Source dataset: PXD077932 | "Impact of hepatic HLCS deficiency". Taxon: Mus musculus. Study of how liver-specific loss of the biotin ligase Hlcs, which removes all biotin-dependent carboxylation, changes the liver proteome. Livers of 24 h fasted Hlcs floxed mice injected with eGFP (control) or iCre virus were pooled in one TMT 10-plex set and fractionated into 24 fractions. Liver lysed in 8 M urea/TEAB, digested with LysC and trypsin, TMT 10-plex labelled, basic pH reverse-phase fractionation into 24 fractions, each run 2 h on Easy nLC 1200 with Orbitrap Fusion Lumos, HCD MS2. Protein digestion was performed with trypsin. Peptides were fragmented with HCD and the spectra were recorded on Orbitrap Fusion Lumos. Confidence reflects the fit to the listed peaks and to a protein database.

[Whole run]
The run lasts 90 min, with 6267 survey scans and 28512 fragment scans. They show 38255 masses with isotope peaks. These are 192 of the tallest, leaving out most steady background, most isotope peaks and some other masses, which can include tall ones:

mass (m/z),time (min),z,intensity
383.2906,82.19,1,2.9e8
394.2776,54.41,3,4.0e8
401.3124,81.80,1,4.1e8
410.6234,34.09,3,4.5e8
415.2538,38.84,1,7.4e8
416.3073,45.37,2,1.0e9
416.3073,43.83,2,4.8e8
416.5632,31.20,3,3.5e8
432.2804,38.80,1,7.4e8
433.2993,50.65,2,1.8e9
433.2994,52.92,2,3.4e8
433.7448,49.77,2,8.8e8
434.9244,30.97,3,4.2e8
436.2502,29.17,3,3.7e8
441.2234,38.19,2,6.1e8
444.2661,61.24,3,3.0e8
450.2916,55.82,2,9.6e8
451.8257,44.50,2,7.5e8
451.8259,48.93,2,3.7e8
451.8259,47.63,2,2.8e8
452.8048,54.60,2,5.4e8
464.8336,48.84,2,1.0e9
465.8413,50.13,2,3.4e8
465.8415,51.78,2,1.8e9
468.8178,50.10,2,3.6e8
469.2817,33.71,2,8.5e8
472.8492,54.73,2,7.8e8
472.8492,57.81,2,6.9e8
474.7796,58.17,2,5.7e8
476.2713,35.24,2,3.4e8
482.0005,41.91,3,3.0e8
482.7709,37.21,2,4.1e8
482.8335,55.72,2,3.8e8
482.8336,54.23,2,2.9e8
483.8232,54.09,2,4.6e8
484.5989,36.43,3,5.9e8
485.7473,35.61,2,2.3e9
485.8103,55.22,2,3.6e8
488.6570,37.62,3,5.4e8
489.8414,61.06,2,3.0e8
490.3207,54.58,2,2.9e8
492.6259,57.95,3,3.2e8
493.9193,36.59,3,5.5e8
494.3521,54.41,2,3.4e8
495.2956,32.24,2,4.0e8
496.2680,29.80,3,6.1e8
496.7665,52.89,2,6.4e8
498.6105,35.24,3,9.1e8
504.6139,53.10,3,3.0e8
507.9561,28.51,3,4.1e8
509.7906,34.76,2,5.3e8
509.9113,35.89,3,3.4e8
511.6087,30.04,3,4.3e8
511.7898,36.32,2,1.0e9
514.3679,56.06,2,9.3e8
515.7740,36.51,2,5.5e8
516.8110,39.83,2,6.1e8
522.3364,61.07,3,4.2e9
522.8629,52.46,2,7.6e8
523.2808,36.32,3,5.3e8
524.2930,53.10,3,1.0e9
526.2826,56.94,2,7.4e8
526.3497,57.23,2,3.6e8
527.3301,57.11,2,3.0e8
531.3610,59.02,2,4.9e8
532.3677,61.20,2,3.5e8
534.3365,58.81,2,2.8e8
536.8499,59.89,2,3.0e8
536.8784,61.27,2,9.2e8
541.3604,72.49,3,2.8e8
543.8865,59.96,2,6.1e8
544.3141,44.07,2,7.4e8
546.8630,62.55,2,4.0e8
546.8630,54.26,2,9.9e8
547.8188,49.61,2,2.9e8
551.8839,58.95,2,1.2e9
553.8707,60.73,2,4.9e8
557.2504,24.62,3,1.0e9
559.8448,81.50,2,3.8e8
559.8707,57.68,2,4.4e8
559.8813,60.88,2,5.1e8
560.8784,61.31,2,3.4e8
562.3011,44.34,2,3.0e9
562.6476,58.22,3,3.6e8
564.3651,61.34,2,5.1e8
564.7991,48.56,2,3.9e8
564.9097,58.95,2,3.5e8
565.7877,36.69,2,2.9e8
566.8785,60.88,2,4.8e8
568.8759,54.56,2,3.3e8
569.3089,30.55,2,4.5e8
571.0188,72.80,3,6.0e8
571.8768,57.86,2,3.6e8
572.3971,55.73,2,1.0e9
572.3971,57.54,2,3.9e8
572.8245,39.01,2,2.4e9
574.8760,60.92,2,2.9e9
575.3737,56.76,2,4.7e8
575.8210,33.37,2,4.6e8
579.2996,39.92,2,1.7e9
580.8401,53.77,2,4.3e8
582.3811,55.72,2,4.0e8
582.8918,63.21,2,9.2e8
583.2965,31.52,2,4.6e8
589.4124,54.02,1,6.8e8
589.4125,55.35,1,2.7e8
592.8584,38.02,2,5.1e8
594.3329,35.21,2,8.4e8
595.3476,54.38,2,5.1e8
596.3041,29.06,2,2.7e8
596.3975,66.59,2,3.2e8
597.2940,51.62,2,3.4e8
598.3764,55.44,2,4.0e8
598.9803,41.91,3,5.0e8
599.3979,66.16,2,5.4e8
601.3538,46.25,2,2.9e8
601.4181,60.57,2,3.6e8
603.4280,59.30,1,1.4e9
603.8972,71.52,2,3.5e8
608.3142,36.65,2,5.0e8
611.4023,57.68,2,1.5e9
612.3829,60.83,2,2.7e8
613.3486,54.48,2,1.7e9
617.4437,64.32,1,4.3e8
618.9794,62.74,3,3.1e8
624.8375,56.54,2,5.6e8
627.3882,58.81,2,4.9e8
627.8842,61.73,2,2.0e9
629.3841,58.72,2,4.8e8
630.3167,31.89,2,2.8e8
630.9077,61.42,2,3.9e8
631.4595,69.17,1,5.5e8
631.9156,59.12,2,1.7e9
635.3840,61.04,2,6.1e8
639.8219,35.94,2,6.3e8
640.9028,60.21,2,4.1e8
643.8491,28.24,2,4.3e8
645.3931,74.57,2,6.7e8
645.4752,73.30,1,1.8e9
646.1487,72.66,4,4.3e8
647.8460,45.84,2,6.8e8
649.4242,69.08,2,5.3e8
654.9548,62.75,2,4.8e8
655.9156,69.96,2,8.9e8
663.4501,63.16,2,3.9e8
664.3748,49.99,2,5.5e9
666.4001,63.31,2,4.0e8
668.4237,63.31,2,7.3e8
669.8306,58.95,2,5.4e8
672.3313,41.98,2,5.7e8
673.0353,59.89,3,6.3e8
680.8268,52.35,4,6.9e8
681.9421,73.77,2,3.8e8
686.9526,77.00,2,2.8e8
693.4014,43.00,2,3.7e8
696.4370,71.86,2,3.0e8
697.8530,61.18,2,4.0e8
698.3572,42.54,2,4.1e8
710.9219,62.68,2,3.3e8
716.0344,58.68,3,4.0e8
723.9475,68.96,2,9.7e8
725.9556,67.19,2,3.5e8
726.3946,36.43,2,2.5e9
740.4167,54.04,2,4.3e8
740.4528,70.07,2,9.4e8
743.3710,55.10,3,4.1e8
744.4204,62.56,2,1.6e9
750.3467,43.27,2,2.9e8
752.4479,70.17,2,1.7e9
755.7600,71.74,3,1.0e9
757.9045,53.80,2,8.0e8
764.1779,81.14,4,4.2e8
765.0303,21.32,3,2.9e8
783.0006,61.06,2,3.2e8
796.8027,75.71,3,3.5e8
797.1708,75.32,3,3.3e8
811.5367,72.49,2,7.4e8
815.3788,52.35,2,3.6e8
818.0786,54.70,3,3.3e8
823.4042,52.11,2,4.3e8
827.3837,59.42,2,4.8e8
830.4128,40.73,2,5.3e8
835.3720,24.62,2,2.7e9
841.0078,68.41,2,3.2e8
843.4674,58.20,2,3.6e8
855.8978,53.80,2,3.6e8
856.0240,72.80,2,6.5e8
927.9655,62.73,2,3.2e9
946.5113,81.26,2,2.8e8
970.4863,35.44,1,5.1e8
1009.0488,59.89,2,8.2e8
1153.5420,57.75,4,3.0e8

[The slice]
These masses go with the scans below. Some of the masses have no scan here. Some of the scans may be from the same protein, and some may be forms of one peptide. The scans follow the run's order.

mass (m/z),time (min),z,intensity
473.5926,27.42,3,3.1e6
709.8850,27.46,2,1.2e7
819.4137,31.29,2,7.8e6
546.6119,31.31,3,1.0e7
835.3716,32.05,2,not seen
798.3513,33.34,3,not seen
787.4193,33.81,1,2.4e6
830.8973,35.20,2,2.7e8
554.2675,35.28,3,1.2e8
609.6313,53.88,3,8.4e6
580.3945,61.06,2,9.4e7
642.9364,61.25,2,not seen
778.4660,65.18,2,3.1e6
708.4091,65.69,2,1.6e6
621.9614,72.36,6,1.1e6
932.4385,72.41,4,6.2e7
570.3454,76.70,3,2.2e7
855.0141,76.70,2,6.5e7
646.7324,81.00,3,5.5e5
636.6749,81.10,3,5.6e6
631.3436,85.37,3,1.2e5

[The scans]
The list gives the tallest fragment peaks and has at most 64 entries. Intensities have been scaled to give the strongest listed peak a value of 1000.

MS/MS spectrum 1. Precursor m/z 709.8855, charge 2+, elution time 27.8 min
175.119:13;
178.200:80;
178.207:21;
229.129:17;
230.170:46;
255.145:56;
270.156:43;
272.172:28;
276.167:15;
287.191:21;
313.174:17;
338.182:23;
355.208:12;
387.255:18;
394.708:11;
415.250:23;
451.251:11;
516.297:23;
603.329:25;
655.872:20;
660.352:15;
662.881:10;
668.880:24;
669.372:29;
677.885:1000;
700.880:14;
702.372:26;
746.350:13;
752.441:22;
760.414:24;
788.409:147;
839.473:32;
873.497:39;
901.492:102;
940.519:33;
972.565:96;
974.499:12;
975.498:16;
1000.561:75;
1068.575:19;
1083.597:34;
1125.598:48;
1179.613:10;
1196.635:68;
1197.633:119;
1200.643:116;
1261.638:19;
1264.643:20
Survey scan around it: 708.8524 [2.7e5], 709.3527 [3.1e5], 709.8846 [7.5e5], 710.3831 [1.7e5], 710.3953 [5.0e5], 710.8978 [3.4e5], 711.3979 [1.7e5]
Ranking:
  [TMT6plex]-GQTSGQIVM[Oxidation]PR: 99%
Identified fragments: 677.885: precursor-CH4SO^2 | 788.409: b6 | 901.492: b7 | 972.565: a8 | 1000.561: b8 | 255.145: y2-NH3 | 230.170: intact tag | 873.497: a7 | 1083.597: b9-CH4SO | 940.519: y9-CH4SO | 839.473: y8-CH4SO | 272.172: y2 | 603.329: b4 | 760.414: a6 | 415.250: b2 | 516.297: b3 | 752.441: y7-CH4SO | 287.191: b1 | 1068.575: y10-CH4SO | 387.255: a2 | 660.352: b5 | 700.880: precursor-H2O^2 | 175.119: y1 | 355.208: y3-CH4SO

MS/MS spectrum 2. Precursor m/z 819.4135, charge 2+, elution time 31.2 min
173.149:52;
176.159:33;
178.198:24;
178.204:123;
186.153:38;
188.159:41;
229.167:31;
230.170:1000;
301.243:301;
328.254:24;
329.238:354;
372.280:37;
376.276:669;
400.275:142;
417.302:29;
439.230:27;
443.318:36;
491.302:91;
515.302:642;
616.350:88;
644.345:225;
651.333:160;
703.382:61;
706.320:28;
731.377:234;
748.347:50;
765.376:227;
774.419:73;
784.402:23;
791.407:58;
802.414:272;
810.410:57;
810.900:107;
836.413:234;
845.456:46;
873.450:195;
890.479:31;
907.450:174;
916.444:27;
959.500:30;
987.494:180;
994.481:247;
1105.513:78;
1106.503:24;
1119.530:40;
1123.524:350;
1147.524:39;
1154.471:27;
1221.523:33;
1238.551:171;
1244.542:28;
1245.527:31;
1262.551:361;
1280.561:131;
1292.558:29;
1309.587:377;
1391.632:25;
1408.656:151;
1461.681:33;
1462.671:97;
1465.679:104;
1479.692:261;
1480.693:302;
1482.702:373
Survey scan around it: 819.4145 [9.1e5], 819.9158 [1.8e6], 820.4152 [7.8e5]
Ranking:
  [TMT6plex]-VADESAANC[Carbamidomethyl]DK[TMT6plex]: 99%
Identified fragments: 230.170: intact tag | 376.276: y1 | 515.302: b3 | 1309.587: y10 | 1262.551: b10 | 329.238: b1 | 1123.524: y8 | 301.243: a1 | 802.414: b6 | 994.481: y7 | 731.377: b5 | 836.413: y5 | 765.376: y4 | 644.345: b4 | 873.450: b7 | 987.494: b8 | 907.450: y6 | 1238.551: y9 | 651.333: y3 | 400.275: b2 | 810.900: precursor-NH3^2 | 491.302: y2 | 616.350: a4 | 1105.513: y8-H2O | 774.419: a6 | 703.382: a5 | 810.410: precursor-H2O^2 | 748.347: y4-NH3 | 845.456: a7 | 1119.530: a9 | 1147.524: b9 | 372.280: a2 | 1221.523: y9-NH3 | 1245.527: b10-NH3 | 959.500: a8 | 1292.558: y10-NH3 | 1244.542: b10-H2O | 1106.503: y8-NH3 | 784.402: b6-H2O

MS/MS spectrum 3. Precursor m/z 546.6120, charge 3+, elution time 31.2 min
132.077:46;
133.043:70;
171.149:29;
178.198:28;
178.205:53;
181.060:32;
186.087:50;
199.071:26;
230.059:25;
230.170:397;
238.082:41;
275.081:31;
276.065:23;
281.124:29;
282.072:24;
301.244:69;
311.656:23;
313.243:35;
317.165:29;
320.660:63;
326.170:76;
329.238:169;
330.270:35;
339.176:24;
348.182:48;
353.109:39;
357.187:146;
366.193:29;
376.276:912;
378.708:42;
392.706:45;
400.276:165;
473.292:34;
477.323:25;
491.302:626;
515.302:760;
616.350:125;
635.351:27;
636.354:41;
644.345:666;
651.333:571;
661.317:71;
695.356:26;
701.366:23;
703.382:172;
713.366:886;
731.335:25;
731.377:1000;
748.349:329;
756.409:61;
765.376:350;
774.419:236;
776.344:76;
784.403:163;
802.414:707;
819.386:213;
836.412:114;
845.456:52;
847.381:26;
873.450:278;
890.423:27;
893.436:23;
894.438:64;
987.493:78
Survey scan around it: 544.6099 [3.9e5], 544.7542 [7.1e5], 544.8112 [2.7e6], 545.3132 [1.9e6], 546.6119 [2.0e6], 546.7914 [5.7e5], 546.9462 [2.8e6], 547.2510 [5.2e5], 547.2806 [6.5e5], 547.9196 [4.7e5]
Same neutral mass as scan 2, at another charge and at about the same time. Recurring here: that scan's b6, b7, b8, y1, y2, y3, y4 and y5.
Ranking:
  [TMT6plex]-VADESAANC[Carbamidomethyl]DK[TMT6plex]: 99%
Identified fragments: 731.377: b5 | 376.276: y1 | 713.366: b5-H2O | 515.302: b3 | 802.414: b6 | 644.345: b4 | 491.302: y2 | 651.333: y3 | 230.170: intact tag | 765.376: y4 | 748.349: y4-NH3 | 873.450: b7 | 774.419: a6 | 819.386: y5-NH3 | 703.382: a5 | 329.238: b1 | 400.276: b2 | 784.403: b6-H2O | 616.350: a4 | 836.412: y5 | 987.493: b8 | 326.170: y3^2 | 133.043: imm C(cam) | 301.244: a1 | 845.456: a7 | 186.087: int. AN | 473.292: y2-H2O | 275.081: int. NC[Carbamidomethyl] | 317.165: y3-H2O^2 | 890.423: y6-NH3 | 276.065: int. C[Carbamidomethyl]D

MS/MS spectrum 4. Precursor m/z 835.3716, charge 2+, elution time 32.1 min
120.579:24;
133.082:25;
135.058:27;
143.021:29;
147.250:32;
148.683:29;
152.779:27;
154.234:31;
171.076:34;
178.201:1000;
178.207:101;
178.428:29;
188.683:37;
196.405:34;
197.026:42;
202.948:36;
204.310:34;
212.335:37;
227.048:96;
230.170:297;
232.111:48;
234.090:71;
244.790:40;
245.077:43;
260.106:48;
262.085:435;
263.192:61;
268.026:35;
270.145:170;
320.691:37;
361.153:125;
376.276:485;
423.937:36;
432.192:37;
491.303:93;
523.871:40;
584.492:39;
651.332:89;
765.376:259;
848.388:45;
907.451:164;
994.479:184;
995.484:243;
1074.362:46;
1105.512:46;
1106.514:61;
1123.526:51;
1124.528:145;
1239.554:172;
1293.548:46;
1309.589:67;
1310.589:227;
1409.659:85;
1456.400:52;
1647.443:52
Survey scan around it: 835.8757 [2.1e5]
Relative to scan 3, the neutral mass is about 31.91 Da heavier. The peaks in common include scan 3's y1, y2, y3 and y4. Moved by the same mass: scan 3's b1 to 361.153 (b3 here), b2 to 432.192 (b4 here).
Ranking:
  TC[Carbamidomethyl]VADESAANC[Carbamidomethyl]DK[TMT6plex]: 99%
Identified fragments: 376.276: y1 | 262.085: b2 | 230.170: intact tag | 765.376: y4 | 994.479: y7 | 907.451: y6 | 361.153: b3 | 491.303: y2 | 651.332: y3 | 234.090: a2 | 1309.589: y10 | 1106.514: y8-H2O+i | 1123.526: y8 | 1105.512: y8-H2O | 432.192: b4

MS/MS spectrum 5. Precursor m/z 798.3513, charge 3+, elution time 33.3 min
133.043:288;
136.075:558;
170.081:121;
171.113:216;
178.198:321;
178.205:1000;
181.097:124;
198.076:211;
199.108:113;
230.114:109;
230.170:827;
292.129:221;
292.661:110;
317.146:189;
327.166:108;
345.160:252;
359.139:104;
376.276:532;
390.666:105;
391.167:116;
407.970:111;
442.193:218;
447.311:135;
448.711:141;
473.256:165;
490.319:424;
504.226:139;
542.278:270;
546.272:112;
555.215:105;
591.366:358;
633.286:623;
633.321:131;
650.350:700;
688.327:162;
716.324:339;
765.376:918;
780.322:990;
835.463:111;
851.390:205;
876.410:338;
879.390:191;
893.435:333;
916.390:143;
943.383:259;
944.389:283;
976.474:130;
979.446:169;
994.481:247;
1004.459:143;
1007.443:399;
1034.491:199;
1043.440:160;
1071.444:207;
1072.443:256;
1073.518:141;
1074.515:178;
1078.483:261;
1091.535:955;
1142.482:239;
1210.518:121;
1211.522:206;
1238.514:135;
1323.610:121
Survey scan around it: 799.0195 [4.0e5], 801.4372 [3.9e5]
Ranking:
  [TMT6plex]-ENC[Carbamidomethyl]M[Oxidation]YQAC[Carbamidomethyl]PTQDC[Carbamidomethyl]NK[TMT6plex]: 99%
Identified fragments: 780.322: b4 | 1091.535: y7 | 765.376: y4 | 230.170: intact tag | 650.350: y3 | 633.286: b3 | 136.075: imm Y | 376.276: y1 | 490.319: y2 | 1007.443: b6-CH4SO | 716.324: b4-CH4SO | 876.410: y5-NH3 | 893.435: y5 | 133.043: imm C(cam) | 944.389: b5+i | 1078.483: b7-CH4SO | 943.383: b5 | 1072.443: b6+i | 994.481: y6 | 1142.482: b7 | 292.129: int. YQ | 442.193: int. PTQD | 171.113: int. PT-CO | 1071.444: b6 | 879.390: b5-CH4SO | 1074.515: y7-NH3 | 473.256: b2 | 1073.518: y7-H2O | 1238.514: b8-CH4SO | 633.321: y3-NH3 | 976.474: y6-H2O | 181.097: int. PT-H2O | 199.108: int. PT | 546.272: y7^2 | 230.114: int. TQ | 327.166: int. PTQ | 359.139: int. C[Carbamidomethyl]PT

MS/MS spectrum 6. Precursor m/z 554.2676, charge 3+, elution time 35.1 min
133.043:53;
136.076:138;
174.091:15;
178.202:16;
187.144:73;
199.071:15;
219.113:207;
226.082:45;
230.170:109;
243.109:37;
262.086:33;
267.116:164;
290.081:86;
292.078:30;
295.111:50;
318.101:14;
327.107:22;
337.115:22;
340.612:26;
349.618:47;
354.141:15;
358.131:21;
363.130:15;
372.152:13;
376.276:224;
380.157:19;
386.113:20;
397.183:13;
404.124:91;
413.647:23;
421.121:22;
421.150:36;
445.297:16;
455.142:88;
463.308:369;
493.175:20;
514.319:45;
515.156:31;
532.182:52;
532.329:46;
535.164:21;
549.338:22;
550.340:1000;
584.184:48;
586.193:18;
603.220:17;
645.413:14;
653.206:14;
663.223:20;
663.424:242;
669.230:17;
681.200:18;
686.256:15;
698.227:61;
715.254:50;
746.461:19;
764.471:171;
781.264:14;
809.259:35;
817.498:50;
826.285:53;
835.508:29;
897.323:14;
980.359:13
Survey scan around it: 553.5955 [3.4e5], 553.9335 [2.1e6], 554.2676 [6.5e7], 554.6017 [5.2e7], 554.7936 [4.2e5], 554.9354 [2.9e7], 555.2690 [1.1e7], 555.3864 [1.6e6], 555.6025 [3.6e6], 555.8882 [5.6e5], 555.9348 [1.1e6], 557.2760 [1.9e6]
Ranking:
  YMC[Carbamidomethyl]ENQATISSK[TMT6plex]: 99%
Identified fragments: 550.340: y3 | 463.308: y2 | 663.424: y4 | 376.276: y1 | 764.471: y5 | 267.116: a2 | 136.076: imm Y | 230.170: intact tag | 404.124: int. C[Carbamidomethyl]EN | 455.142: b3 | 290.081: int. C[Carbamidomethyl]E | 698.227: b5 | 826.285: b6 | 133.043: imm C(cam) | 532.182: int. C[Carbamidomethyl]ENQ | 295.111: b2 | 817.498: y6-H2O | 584.184: b4 | 532.329: y3-H2O | 243.109: int. NQ | 809.259: b6-NH3 | 262.086: int. C[Carbamidomethyl]E-CO | 292.078: int. MC[Carbamidomethyl] | 835.508: y6 | 421.121: int. MC[Carbamidomethyl]E | 535.164: int. MC[Carbamidomethyl]EN | 386.113: int. C[Carbamidomethyl]EN-H2O | 746.461: y5-H2O | 681.200: b5-NH3 | 445.297: y2-H2O | 354.141: int. ENQ-H2O | 645.413: y4-H2O | 897.323: b7 | 372.152: int. ENQ | 980.359: b8-H2O

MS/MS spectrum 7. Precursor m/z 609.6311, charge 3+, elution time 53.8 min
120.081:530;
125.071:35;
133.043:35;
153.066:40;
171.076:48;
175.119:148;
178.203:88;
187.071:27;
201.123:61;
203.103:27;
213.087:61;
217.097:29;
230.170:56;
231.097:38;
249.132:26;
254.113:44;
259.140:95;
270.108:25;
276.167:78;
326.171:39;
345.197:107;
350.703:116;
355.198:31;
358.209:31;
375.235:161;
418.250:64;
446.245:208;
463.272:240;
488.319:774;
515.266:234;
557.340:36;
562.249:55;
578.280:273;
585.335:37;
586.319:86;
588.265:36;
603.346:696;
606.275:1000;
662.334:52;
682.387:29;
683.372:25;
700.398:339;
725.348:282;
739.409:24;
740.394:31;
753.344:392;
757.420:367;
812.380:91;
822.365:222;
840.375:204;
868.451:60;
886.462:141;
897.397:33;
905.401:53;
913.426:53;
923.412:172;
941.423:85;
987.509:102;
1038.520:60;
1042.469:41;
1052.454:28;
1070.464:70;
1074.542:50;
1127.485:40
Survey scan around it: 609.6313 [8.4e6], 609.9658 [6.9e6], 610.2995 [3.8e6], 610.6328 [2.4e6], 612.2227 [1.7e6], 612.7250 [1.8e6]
Ranking:
  [TMT6plex]-DTC[Carbamidomethyl]FSTEGPN[Deamidated]LVTR: 99%
Identified fragments: 606.275: b3 | 488.319: y4 | 603.346: y5 | 120.081: imm F | 753.344: b4 | 757.420: y7 | 700.398: y6 | 725.348: a4 | 578.280: a3 | 822.365: b5-H2O | 446.245: b2 | 840.375: b5 | 923.412: b6-H2O | 375.235: y3 | 175.119: y1 | 886.462: y8 | 350.703: y6^2 | 345.197: b1 | 987.509: y9 | 259.140: y2-NH3 | 812.380: a5 | 586.319: y5-NH3 | 941.423: b6 | 276.167: y2 | 1070.464: b7 | 418.250: a2 | 213.087: int. PN[Deamidated] | 201.123: int. VT | 868.451: y8-H2O | 230.170: intact tag | 913.426: a6 | 1074.542: y10 | 1042.469: a7 | 1127.485: b8 | 326.171: int. PN[Deamidated]L | 231.097: int. TE | 585.335: y5-H2O | 588.265: b3-H2O | 133.043: imm C(cam) | 358.209: y3-NH3 | 740.394: y7-NH3 | 682.387: y6-H2O | 1052.454: b7-H2O | 187.071: int. EG | 203.103: int. TE-CO | 683.372: y6-NH3 | 270.108: int. GPN[Deamidated] | 739.409: y7-H2O

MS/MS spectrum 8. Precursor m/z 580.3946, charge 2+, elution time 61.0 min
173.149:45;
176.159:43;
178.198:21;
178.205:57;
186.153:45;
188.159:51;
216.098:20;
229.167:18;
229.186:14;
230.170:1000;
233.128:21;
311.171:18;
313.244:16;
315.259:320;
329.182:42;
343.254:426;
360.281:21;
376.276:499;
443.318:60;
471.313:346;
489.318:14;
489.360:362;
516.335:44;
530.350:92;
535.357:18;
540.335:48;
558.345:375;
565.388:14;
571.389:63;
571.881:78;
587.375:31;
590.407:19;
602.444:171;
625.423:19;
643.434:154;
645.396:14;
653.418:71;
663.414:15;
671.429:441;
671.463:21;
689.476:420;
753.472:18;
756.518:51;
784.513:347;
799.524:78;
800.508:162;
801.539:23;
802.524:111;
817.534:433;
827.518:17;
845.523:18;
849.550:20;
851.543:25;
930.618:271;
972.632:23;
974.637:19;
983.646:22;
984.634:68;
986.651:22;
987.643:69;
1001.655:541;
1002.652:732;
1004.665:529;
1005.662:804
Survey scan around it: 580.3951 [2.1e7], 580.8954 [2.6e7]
Ranking:
  [TMT6plex]-IAGSIIK[TMT6plex]: 98%
Identified fragments: 230.170: intact tag | 376.276: y1 | 671.429: b5 | 817.534: y6 | 343.254: b1 | 689.476: y4 | 558.345: b4 | 489.360: y2 | 784.513: b6 | 471.313: b3 | 315.259: a1 | 602.444: y3 | 800.508: y6-NH3 | 643.434: a5 | 530.350: a4 | 799.524: y6-H2O | 571.881: precursor-NH3^2 | 653.418: b5-H2O | 571.389: precursor-H2O^2 | 443.318: a3 | 756.518: a6 | 540.335: b4-H2O | 329.182: int. AGSI | 671.463: y4-H2O | 216.098: int. AGS

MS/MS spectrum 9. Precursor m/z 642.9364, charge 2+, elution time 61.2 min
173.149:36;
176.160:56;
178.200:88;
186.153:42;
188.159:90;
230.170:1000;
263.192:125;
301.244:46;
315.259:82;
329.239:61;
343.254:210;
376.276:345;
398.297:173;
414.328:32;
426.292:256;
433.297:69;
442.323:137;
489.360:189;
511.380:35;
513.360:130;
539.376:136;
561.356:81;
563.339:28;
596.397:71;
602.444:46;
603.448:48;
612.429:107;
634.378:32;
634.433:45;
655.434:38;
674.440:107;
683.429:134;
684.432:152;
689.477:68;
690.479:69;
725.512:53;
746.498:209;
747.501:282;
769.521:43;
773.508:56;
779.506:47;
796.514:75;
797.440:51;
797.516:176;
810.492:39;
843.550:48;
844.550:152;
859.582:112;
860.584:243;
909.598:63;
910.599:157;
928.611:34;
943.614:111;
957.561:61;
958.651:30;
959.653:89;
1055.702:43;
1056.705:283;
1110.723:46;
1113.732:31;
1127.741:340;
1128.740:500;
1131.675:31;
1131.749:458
Ranking:
  [TMT6plex]-PVLGSIIK[TMT6plex]: 90%
Identified fragments: 230.170: intact tag | 376.276: y1 | 426.292: b2 | 746.498: y5 | 489.360: y2 | 398.297: a2 | 539.376: b3 | 683.429: b5 | 859.582: y6 | 796.514: b6 | 596.397: b4 | 689.477: y4 | 909.598: b7 | 602.444: y3 | 655.434: a5 | 511.380: a3 | 958.651: y7

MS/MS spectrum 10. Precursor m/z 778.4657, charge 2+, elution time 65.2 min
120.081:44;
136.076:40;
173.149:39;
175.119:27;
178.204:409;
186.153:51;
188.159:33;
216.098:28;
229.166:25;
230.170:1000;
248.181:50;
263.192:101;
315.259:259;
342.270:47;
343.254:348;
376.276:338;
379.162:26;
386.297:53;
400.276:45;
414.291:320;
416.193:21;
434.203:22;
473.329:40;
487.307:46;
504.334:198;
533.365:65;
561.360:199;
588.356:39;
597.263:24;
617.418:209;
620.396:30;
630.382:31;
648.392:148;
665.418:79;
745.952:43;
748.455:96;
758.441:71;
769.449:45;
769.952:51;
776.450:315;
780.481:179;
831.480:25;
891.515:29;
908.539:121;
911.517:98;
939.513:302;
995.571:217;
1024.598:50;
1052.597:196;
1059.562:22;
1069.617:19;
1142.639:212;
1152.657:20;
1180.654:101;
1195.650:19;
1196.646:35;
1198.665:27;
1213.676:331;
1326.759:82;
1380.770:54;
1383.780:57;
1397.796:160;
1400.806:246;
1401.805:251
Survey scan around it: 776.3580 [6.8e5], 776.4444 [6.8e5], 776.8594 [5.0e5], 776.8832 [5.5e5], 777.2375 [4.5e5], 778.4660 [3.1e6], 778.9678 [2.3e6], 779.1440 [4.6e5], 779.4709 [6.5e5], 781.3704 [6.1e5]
Ranking:
  [TMT6plex]-IAFSQYLQK[TMT6plex]: 99%
Identified fragments: 230.170: intact tag | 343.254: b1 | 376.276: y1 | 1213.676: y8 | 414.291: b2 | 776.450: b5 | 939.513: b6 | 315.259: a1 | 995.571: y6 | 1142.639: y7 | 617.418: y3 | 561.360: b3 | 504.334: y2 | 1052.597: b7 | 780.481: y4 | 648.392: b4 | 908.539: y5 | 1180.654: b8 | 911.517: a6 | 748.455: a5 | 758.441: b5-H2O | 533.365: a3 | 386.297: a2 | 769.952: precursor-NH3^2 | 1024.598: a7 | 487.307: y2-NH3 | 120.081: imm F | 136.076: imm Y | 1196.646: y8-NH3 | 630.382: b4-H2O | 620.396: a4 | 891.515: y5-NH3 | 216.098: int. SQ | 379.162: int. SQY | 434.203: int. AFSQ | 1152.657: a8

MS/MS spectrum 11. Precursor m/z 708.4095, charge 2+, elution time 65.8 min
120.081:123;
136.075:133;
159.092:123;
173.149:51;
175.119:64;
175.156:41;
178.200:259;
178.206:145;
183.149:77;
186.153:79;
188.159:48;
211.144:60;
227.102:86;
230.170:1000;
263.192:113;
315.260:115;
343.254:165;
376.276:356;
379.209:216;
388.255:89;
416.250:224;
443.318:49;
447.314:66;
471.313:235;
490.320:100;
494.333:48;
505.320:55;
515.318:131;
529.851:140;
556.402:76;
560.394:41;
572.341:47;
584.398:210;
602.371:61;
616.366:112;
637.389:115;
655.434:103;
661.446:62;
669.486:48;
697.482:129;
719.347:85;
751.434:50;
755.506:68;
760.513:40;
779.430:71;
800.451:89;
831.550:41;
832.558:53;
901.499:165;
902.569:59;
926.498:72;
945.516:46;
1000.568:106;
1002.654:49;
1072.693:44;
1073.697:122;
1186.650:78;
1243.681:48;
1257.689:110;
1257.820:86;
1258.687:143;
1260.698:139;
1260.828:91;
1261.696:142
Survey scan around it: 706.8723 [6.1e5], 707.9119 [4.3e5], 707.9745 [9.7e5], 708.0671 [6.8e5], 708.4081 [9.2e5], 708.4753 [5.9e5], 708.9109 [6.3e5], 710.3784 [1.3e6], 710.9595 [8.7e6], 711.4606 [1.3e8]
Ranking:
  [TMT6plex]-WVTYFNK[TMT6plex]: 99%
Identified fragments: 230.170: intact tag | 376.276: y1 | 416.250: b1 | 901.499: y5 | 136.075: imm Y | 515.318: b2 | 120.081: imm F | 159.092: imm W | 637.389: y3 | 616.366: b3 | 1000.568: y6 | 490.320: y2 | 800.451: y4 | 388.255: a1 | 926.498: b5 | 779.430: b4 | 751.434: a4

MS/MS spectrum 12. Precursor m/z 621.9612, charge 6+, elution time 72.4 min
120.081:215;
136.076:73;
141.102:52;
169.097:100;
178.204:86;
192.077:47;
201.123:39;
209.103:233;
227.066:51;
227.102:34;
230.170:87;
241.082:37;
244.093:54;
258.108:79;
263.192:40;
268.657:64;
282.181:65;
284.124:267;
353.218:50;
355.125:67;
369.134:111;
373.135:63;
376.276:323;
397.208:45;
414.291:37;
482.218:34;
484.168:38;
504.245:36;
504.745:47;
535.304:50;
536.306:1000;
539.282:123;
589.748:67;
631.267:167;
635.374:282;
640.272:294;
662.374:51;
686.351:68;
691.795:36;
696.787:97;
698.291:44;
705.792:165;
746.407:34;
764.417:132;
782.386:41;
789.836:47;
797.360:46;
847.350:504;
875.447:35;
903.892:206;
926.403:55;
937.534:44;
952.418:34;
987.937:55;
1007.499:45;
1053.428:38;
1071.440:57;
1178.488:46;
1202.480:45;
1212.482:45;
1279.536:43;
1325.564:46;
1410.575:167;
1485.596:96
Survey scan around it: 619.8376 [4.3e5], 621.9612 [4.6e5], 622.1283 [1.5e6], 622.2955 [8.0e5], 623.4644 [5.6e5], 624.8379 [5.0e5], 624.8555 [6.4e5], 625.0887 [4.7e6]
Ranking:
  AHC[Carbamidomethyl]LSEVEHDTMPADLPAIAADFVEDQEVC[Carbamidomethyl]K[TMT6plex]: 99%
Identified fragments: 536.306: y2 | 847.350: b15^2 | 376.276: y1 | 640.272: b11^2 | 635.374: y3 | 284.124: int. PAD | 209.103: b2 | 120.081: imm F | 903.892: b16^2 | 1410.575: b12 | 631.267: b11-H2O^2 | 705.792: b12^2 | 764.417: y4 | 539.282: int. PAIAAD | 369.134: b3 | 169.097: int. PA | 696.787: b12-H2O^2 | 230.170: intact tag | 258.108: int. QE | 589.748: b10^2 | 355.125: int. EDQ-H2O | 282.181: int. LPA | 268.657: y2^2 | 373.135: int. EDQ | 926.403: b8 | 987.937: b18^2 | 244.093: int. DQ | 141.102: int. PA-CO | 353.218: int. PAIA | 789.836: b14^2 | 797.360: b7 | 1178.488: b10 | 397.208: int. PADL | 1007.499: y6 | 698.291: b6 | 1279.536: b11 | 201.123: int. LS | 875.447: y5-NH3 | 746.407: y4-H2O | 482.218: b4 | 952.418: b17^2

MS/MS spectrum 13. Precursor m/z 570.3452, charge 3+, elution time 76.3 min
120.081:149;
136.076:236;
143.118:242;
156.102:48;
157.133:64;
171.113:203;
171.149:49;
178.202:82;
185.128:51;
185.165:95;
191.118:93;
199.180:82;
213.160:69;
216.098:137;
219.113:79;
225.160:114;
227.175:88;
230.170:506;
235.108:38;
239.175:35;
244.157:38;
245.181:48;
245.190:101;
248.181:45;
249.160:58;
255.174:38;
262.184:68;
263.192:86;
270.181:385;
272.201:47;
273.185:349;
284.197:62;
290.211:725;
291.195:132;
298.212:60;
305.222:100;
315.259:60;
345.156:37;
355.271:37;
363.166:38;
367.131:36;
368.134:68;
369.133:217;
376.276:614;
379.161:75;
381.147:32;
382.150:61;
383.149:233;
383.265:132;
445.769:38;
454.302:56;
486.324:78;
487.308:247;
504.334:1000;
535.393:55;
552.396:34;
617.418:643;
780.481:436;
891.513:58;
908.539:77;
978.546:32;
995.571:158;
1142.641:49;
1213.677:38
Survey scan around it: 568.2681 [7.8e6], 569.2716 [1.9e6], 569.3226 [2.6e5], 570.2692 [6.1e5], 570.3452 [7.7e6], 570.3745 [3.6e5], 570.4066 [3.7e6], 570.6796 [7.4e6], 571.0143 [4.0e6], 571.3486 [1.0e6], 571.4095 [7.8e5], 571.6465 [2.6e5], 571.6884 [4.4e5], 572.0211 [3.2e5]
Relative to scan 10, this peptide measures about 153.10 Da heavier. Shared peaks include scan 10's y1, y2, y3, y4, y5, y6, y7 and y8.
Ranking:
  GLVLIAFSQYLQK[TMT6plex]: 99%
Identified fragments: 504.334: y2 | 617.418: y3 | 376.276: y1 | 230.170: intact tag | 780.481: y4 | 270.181: b3 | 487.308: y2-NH3 | 143.118: a2 | 136.076: imm Y | 171.113: b2 | 995.571: y6 | 120.081: imm F | 216.098: int. SQ | 383.265: b4 | 185.165: int. LV-CO | 191.118: int. AF-CO | 227.175: int. LI | 199.180: int. LI-CO | 219.113: int. AF | 486.324: y2-H2O | 908.539: y5 | 379.161: int. SQY | 213.160: int. LV | 157.133: int. IA-CO | 298.212: int. LIA | 891.513: y5-NH3 | 185.128: int. IA | 1142.641: y7 | 1213.677: y8 | 363.166: int. FSQ | 235.108: int. FS | 244.157: y2-NH3^2 | 345.156: int. FSQ-H2O | 355.271: a4 | 978.546: y6-NH3

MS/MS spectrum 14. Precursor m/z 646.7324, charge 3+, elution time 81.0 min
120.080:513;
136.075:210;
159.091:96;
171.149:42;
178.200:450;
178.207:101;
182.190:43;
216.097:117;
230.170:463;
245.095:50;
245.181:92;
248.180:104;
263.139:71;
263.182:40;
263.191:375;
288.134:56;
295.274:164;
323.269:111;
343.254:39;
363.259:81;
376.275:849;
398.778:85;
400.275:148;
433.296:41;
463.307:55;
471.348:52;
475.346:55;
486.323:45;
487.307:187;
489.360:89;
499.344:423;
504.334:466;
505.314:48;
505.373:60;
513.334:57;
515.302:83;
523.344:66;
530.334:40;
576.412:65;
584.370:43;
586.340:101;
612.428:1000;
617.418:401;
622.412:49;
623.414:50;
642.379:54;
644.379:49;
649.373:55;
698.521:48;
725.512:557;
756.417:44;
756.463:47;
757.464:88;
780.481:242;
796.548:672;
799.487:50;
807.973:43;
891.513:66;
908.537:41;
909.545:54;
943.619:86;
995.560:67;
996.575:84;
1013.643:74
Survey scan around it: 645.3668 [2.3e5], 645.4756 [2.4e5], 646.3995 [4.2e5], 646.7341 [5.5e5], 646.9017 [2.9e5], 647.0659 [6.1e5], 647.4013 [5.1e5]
Compared with scan 13, the neutral mass is about 229.16 Da heavier. Shared peaks include scan 13's y1, y2, y3, y4 and y5. Moved by the same mass: scan 13's b2 to 400.275, b3 to 499.344, b4 to 612.428.
Ranking:
  [TMT6plex]-GLVLIAFSQYLQK[TMT6plex]: 99%
Identified fragments: 612.428: b4 | 376.275: y1 | 796.548: b6 | 725.512: b5 | 120.080: imm F | 504.334: y2 | 230.170: intact tag | 499.344: b3 | 617.418: y3 | 780.481: y4 | 136.075: imm Y | 487.307: y2-NH3 | 400.275: b2 | 216.097: int. SQ | 943.619: b7 | 891.513: y5-NH3 | 471.348: a3 | 486.323: y2-H2O | 908.537: y5

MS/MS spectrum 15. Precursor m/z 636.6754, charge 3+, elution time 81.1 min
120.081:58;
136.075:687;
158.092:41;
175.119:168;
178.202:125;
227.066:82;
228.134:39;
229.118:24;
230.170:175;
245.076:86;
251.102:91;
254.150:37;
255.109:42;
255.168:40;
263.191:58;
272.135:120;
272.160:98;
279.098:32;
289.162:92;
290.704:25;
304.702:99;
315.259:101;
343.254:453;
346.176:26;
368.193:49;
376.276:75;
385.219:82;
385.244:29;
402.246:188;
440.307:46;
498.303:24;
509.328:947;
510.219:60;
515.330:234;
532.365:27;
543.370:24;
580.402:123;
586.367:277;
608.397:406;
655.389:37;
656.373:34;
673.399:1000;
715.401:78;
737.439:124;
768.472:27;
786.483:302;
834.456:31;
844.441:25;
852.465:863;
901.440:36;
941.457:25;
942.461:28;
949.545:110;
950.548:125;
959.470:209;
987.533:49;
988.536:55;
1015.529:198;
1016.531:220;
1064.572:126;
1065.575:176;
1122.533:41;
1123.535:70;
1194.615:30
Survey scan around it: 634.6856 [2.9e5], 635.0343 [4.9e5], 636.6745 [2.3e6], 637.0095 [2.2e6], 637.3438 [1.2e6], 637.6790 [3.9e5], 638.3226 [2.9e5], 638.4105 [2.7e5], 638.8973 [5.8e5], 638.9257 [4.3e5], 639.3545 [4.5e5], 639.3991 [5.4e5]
Ranking:
  [TMT6plex]-LP[Oxidation]C[Carbamidomethyl]VEDYLSAILNR: 55%
Identified fragments: 673.399: y6 | 136.075: imm Y | 343.254: b1 | 786.483: y7 | 586.367: y5 | 515.330: y4 | 959.470: b6 | 402.246: y3 | 230.170: intact tag | 175.119: y1 | 1064.572: y9 | 950.548: y8+i | 272.135: y2-NH3 | 949.545: y8 | 315.259: a1 | 272.160: int. LSA | 289.162: y2 | 251.102: int. DY-CO | 245.076: int. ED | 227.066: int. ED-H2O | 385.219: y3-NH3 | 715.401: b4 | 1122.533: b7 | 158.092: y1-NH3 | 228.134: int. LN | 655.389: y6-H2O | 254.150: int. LSA-H2O | 656.373: y6-NH3 | 279.098: int. DY | 385.244: int. LSAI | 942.461: b6-H2O+i | 768.472: y7-H2O | 941.457: b6-H2O | 844.441: b5 | 229.118: int. VE | 498.303: y4-NH3

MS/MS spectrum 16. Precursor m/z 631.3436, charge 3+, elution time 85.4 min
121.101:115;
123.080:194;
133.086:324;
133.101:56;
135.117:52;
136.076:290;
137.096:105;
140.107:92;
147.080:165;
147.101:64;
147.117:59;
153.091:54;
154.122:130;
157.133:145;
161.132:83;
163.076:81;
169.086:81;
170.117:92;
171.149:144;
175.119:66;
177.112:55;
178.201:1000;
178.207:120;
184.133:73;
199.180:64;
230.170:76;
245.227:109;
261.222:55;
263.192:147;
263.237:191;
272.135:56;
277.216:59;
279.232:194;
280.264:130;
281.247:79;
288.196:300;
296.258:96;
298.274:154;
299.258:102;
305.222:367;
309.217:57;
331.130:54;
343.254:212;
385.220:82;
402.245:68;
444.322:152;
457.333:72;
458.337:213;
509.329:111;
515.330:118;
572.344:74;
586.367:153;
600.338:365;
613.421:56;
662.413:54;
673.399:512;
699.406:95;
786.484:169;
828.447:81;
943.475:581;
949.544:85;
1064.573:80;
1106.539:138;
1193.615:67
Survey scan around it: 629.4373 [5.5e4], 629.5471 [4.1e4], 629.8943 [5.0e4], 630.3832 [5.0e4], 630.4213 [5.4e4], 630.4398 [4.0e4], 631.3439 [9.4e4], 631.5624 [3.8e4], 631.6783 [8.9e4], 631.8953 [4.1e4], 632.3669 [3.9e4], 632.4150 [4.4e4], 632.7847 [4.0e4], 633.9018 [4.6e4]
Ranking:
  [TMT6plex]-LPC[Carbamidomethyl]VEDYLSAILNR: 99%
Identified fragments: 943.475: b6 | 673.399: y6 | 600.338: b3 | 136.076: imm Y | 343.254: b1 | 786.484: y7 | 586.367: y5 | 1106.539: b7 | 515.330: y4 | 699.406: b4 | 949.544: y8 | 385.220: y3-NH3 | 828.447: b5 | 1064.573: y9 | 230.170: intact tag | 572.344: a3 | 402.245: y3 | 1193.615: y10 | 175.119: y1 | 272.135: y2-NH3

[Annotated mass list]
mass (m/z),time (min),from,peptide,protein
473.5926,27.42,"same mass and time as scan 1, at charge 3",[TMT6plex]-GQTSGQIVM[Oxidation]PR,Itpa
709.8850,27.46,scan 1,[TMT6plex]-GQTSGQIVM[Oxidation]PR,Itpa
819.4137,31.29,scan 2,[TMT6plex]-VADESAANC[Carbamidomethyl]DK[TMT6plex],Alb
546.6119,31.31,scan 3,[TMT6plex]-VADESAANC[Carbamidomethyl]DK[TMT6plex],Alb
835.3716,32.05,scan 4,TC[Carbamidomethyl]VADESAANC[Carbamidomethyl]DK[TMT6plex],Alb
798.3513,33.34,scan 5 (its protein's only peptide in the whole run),[TMT6plex]-ENC[Carbamidomethyl]M[Oxidation]YQAC[Carbamidomethyl]PTQDC[Carbamidomethyl]NK[TMT6plex],Rpa1 (rests on one peptide)
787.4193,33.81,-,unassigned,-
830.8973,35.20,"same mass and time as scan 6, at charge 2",YMC[Carbamidomethyl]ENQATISSK[TMT6plex],Alb
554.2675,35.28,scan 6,YMC[Carbamidomethyl]ENQATISSK[TMT6plex],Alb
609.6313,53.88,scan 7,[TMT6plex]-DTC[Carbamidomethyl]FSTEGPN[Deamidated]LVTR,Alb
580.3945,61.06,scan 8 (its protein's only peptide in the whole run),[TMT6plex]-IAGSIIK[TMT6plex],Fsip2 (rests on one peptide)
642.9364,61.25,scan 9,[TMT6plex]-PVLGSIIK[TMT6plex],Pah
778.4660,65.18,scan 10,[TMT6plex]-IAFSQYLQK[TMT6plex],Alb
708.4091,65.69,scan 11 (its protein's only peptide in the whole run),[TMT6plex]-WVTYFNK[TMT6plex],Cox5a (rests on one peptide)
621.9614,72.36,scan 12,AHC[Carbamidomethyl]LSEVEHDTMPADLPAIAADFVEDQEVC[Carbamidomethyl]K[TMT6plex],Alb
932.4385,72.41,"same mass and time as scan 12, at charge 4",AHC[Carbamidomethyl]LSEVEHDTMPADLPAIAADFVEDQEVC[Carbamidomethyl]K[TMT6plex],Alb
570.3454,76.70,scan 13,GLVLIAFSQYLQK[TMT6plex],Alb
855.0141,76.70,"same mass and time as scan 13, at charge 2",GLVLIAFSQYLQK[TMT6plex],Alb
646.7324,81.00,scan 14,[TMT6plex]-GLVLIAFSQYLQK[TMT6plex],Alb
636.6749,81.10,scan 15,[TMT6plex]-LP[Oxidation]C[Carbamidomethyl]VEDYLSAILNR (uncertain),"Alb, if the peptide is right"
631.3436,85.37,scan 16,[TMT6plex]-LPC[Carbamidomethyl]VEDYLSAILNR,Alb

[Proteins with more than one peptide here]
- Scans 2, 3, 4, 6, 7, 10, 12, 13, 14 and 16: 8 peptides of Albumin (Alb, P07724). These scans cover residues 45-57, 76-88, 287-298, 311-341, 470-483 and 589-602 of its 608 residues. Scan 15 may belong here too.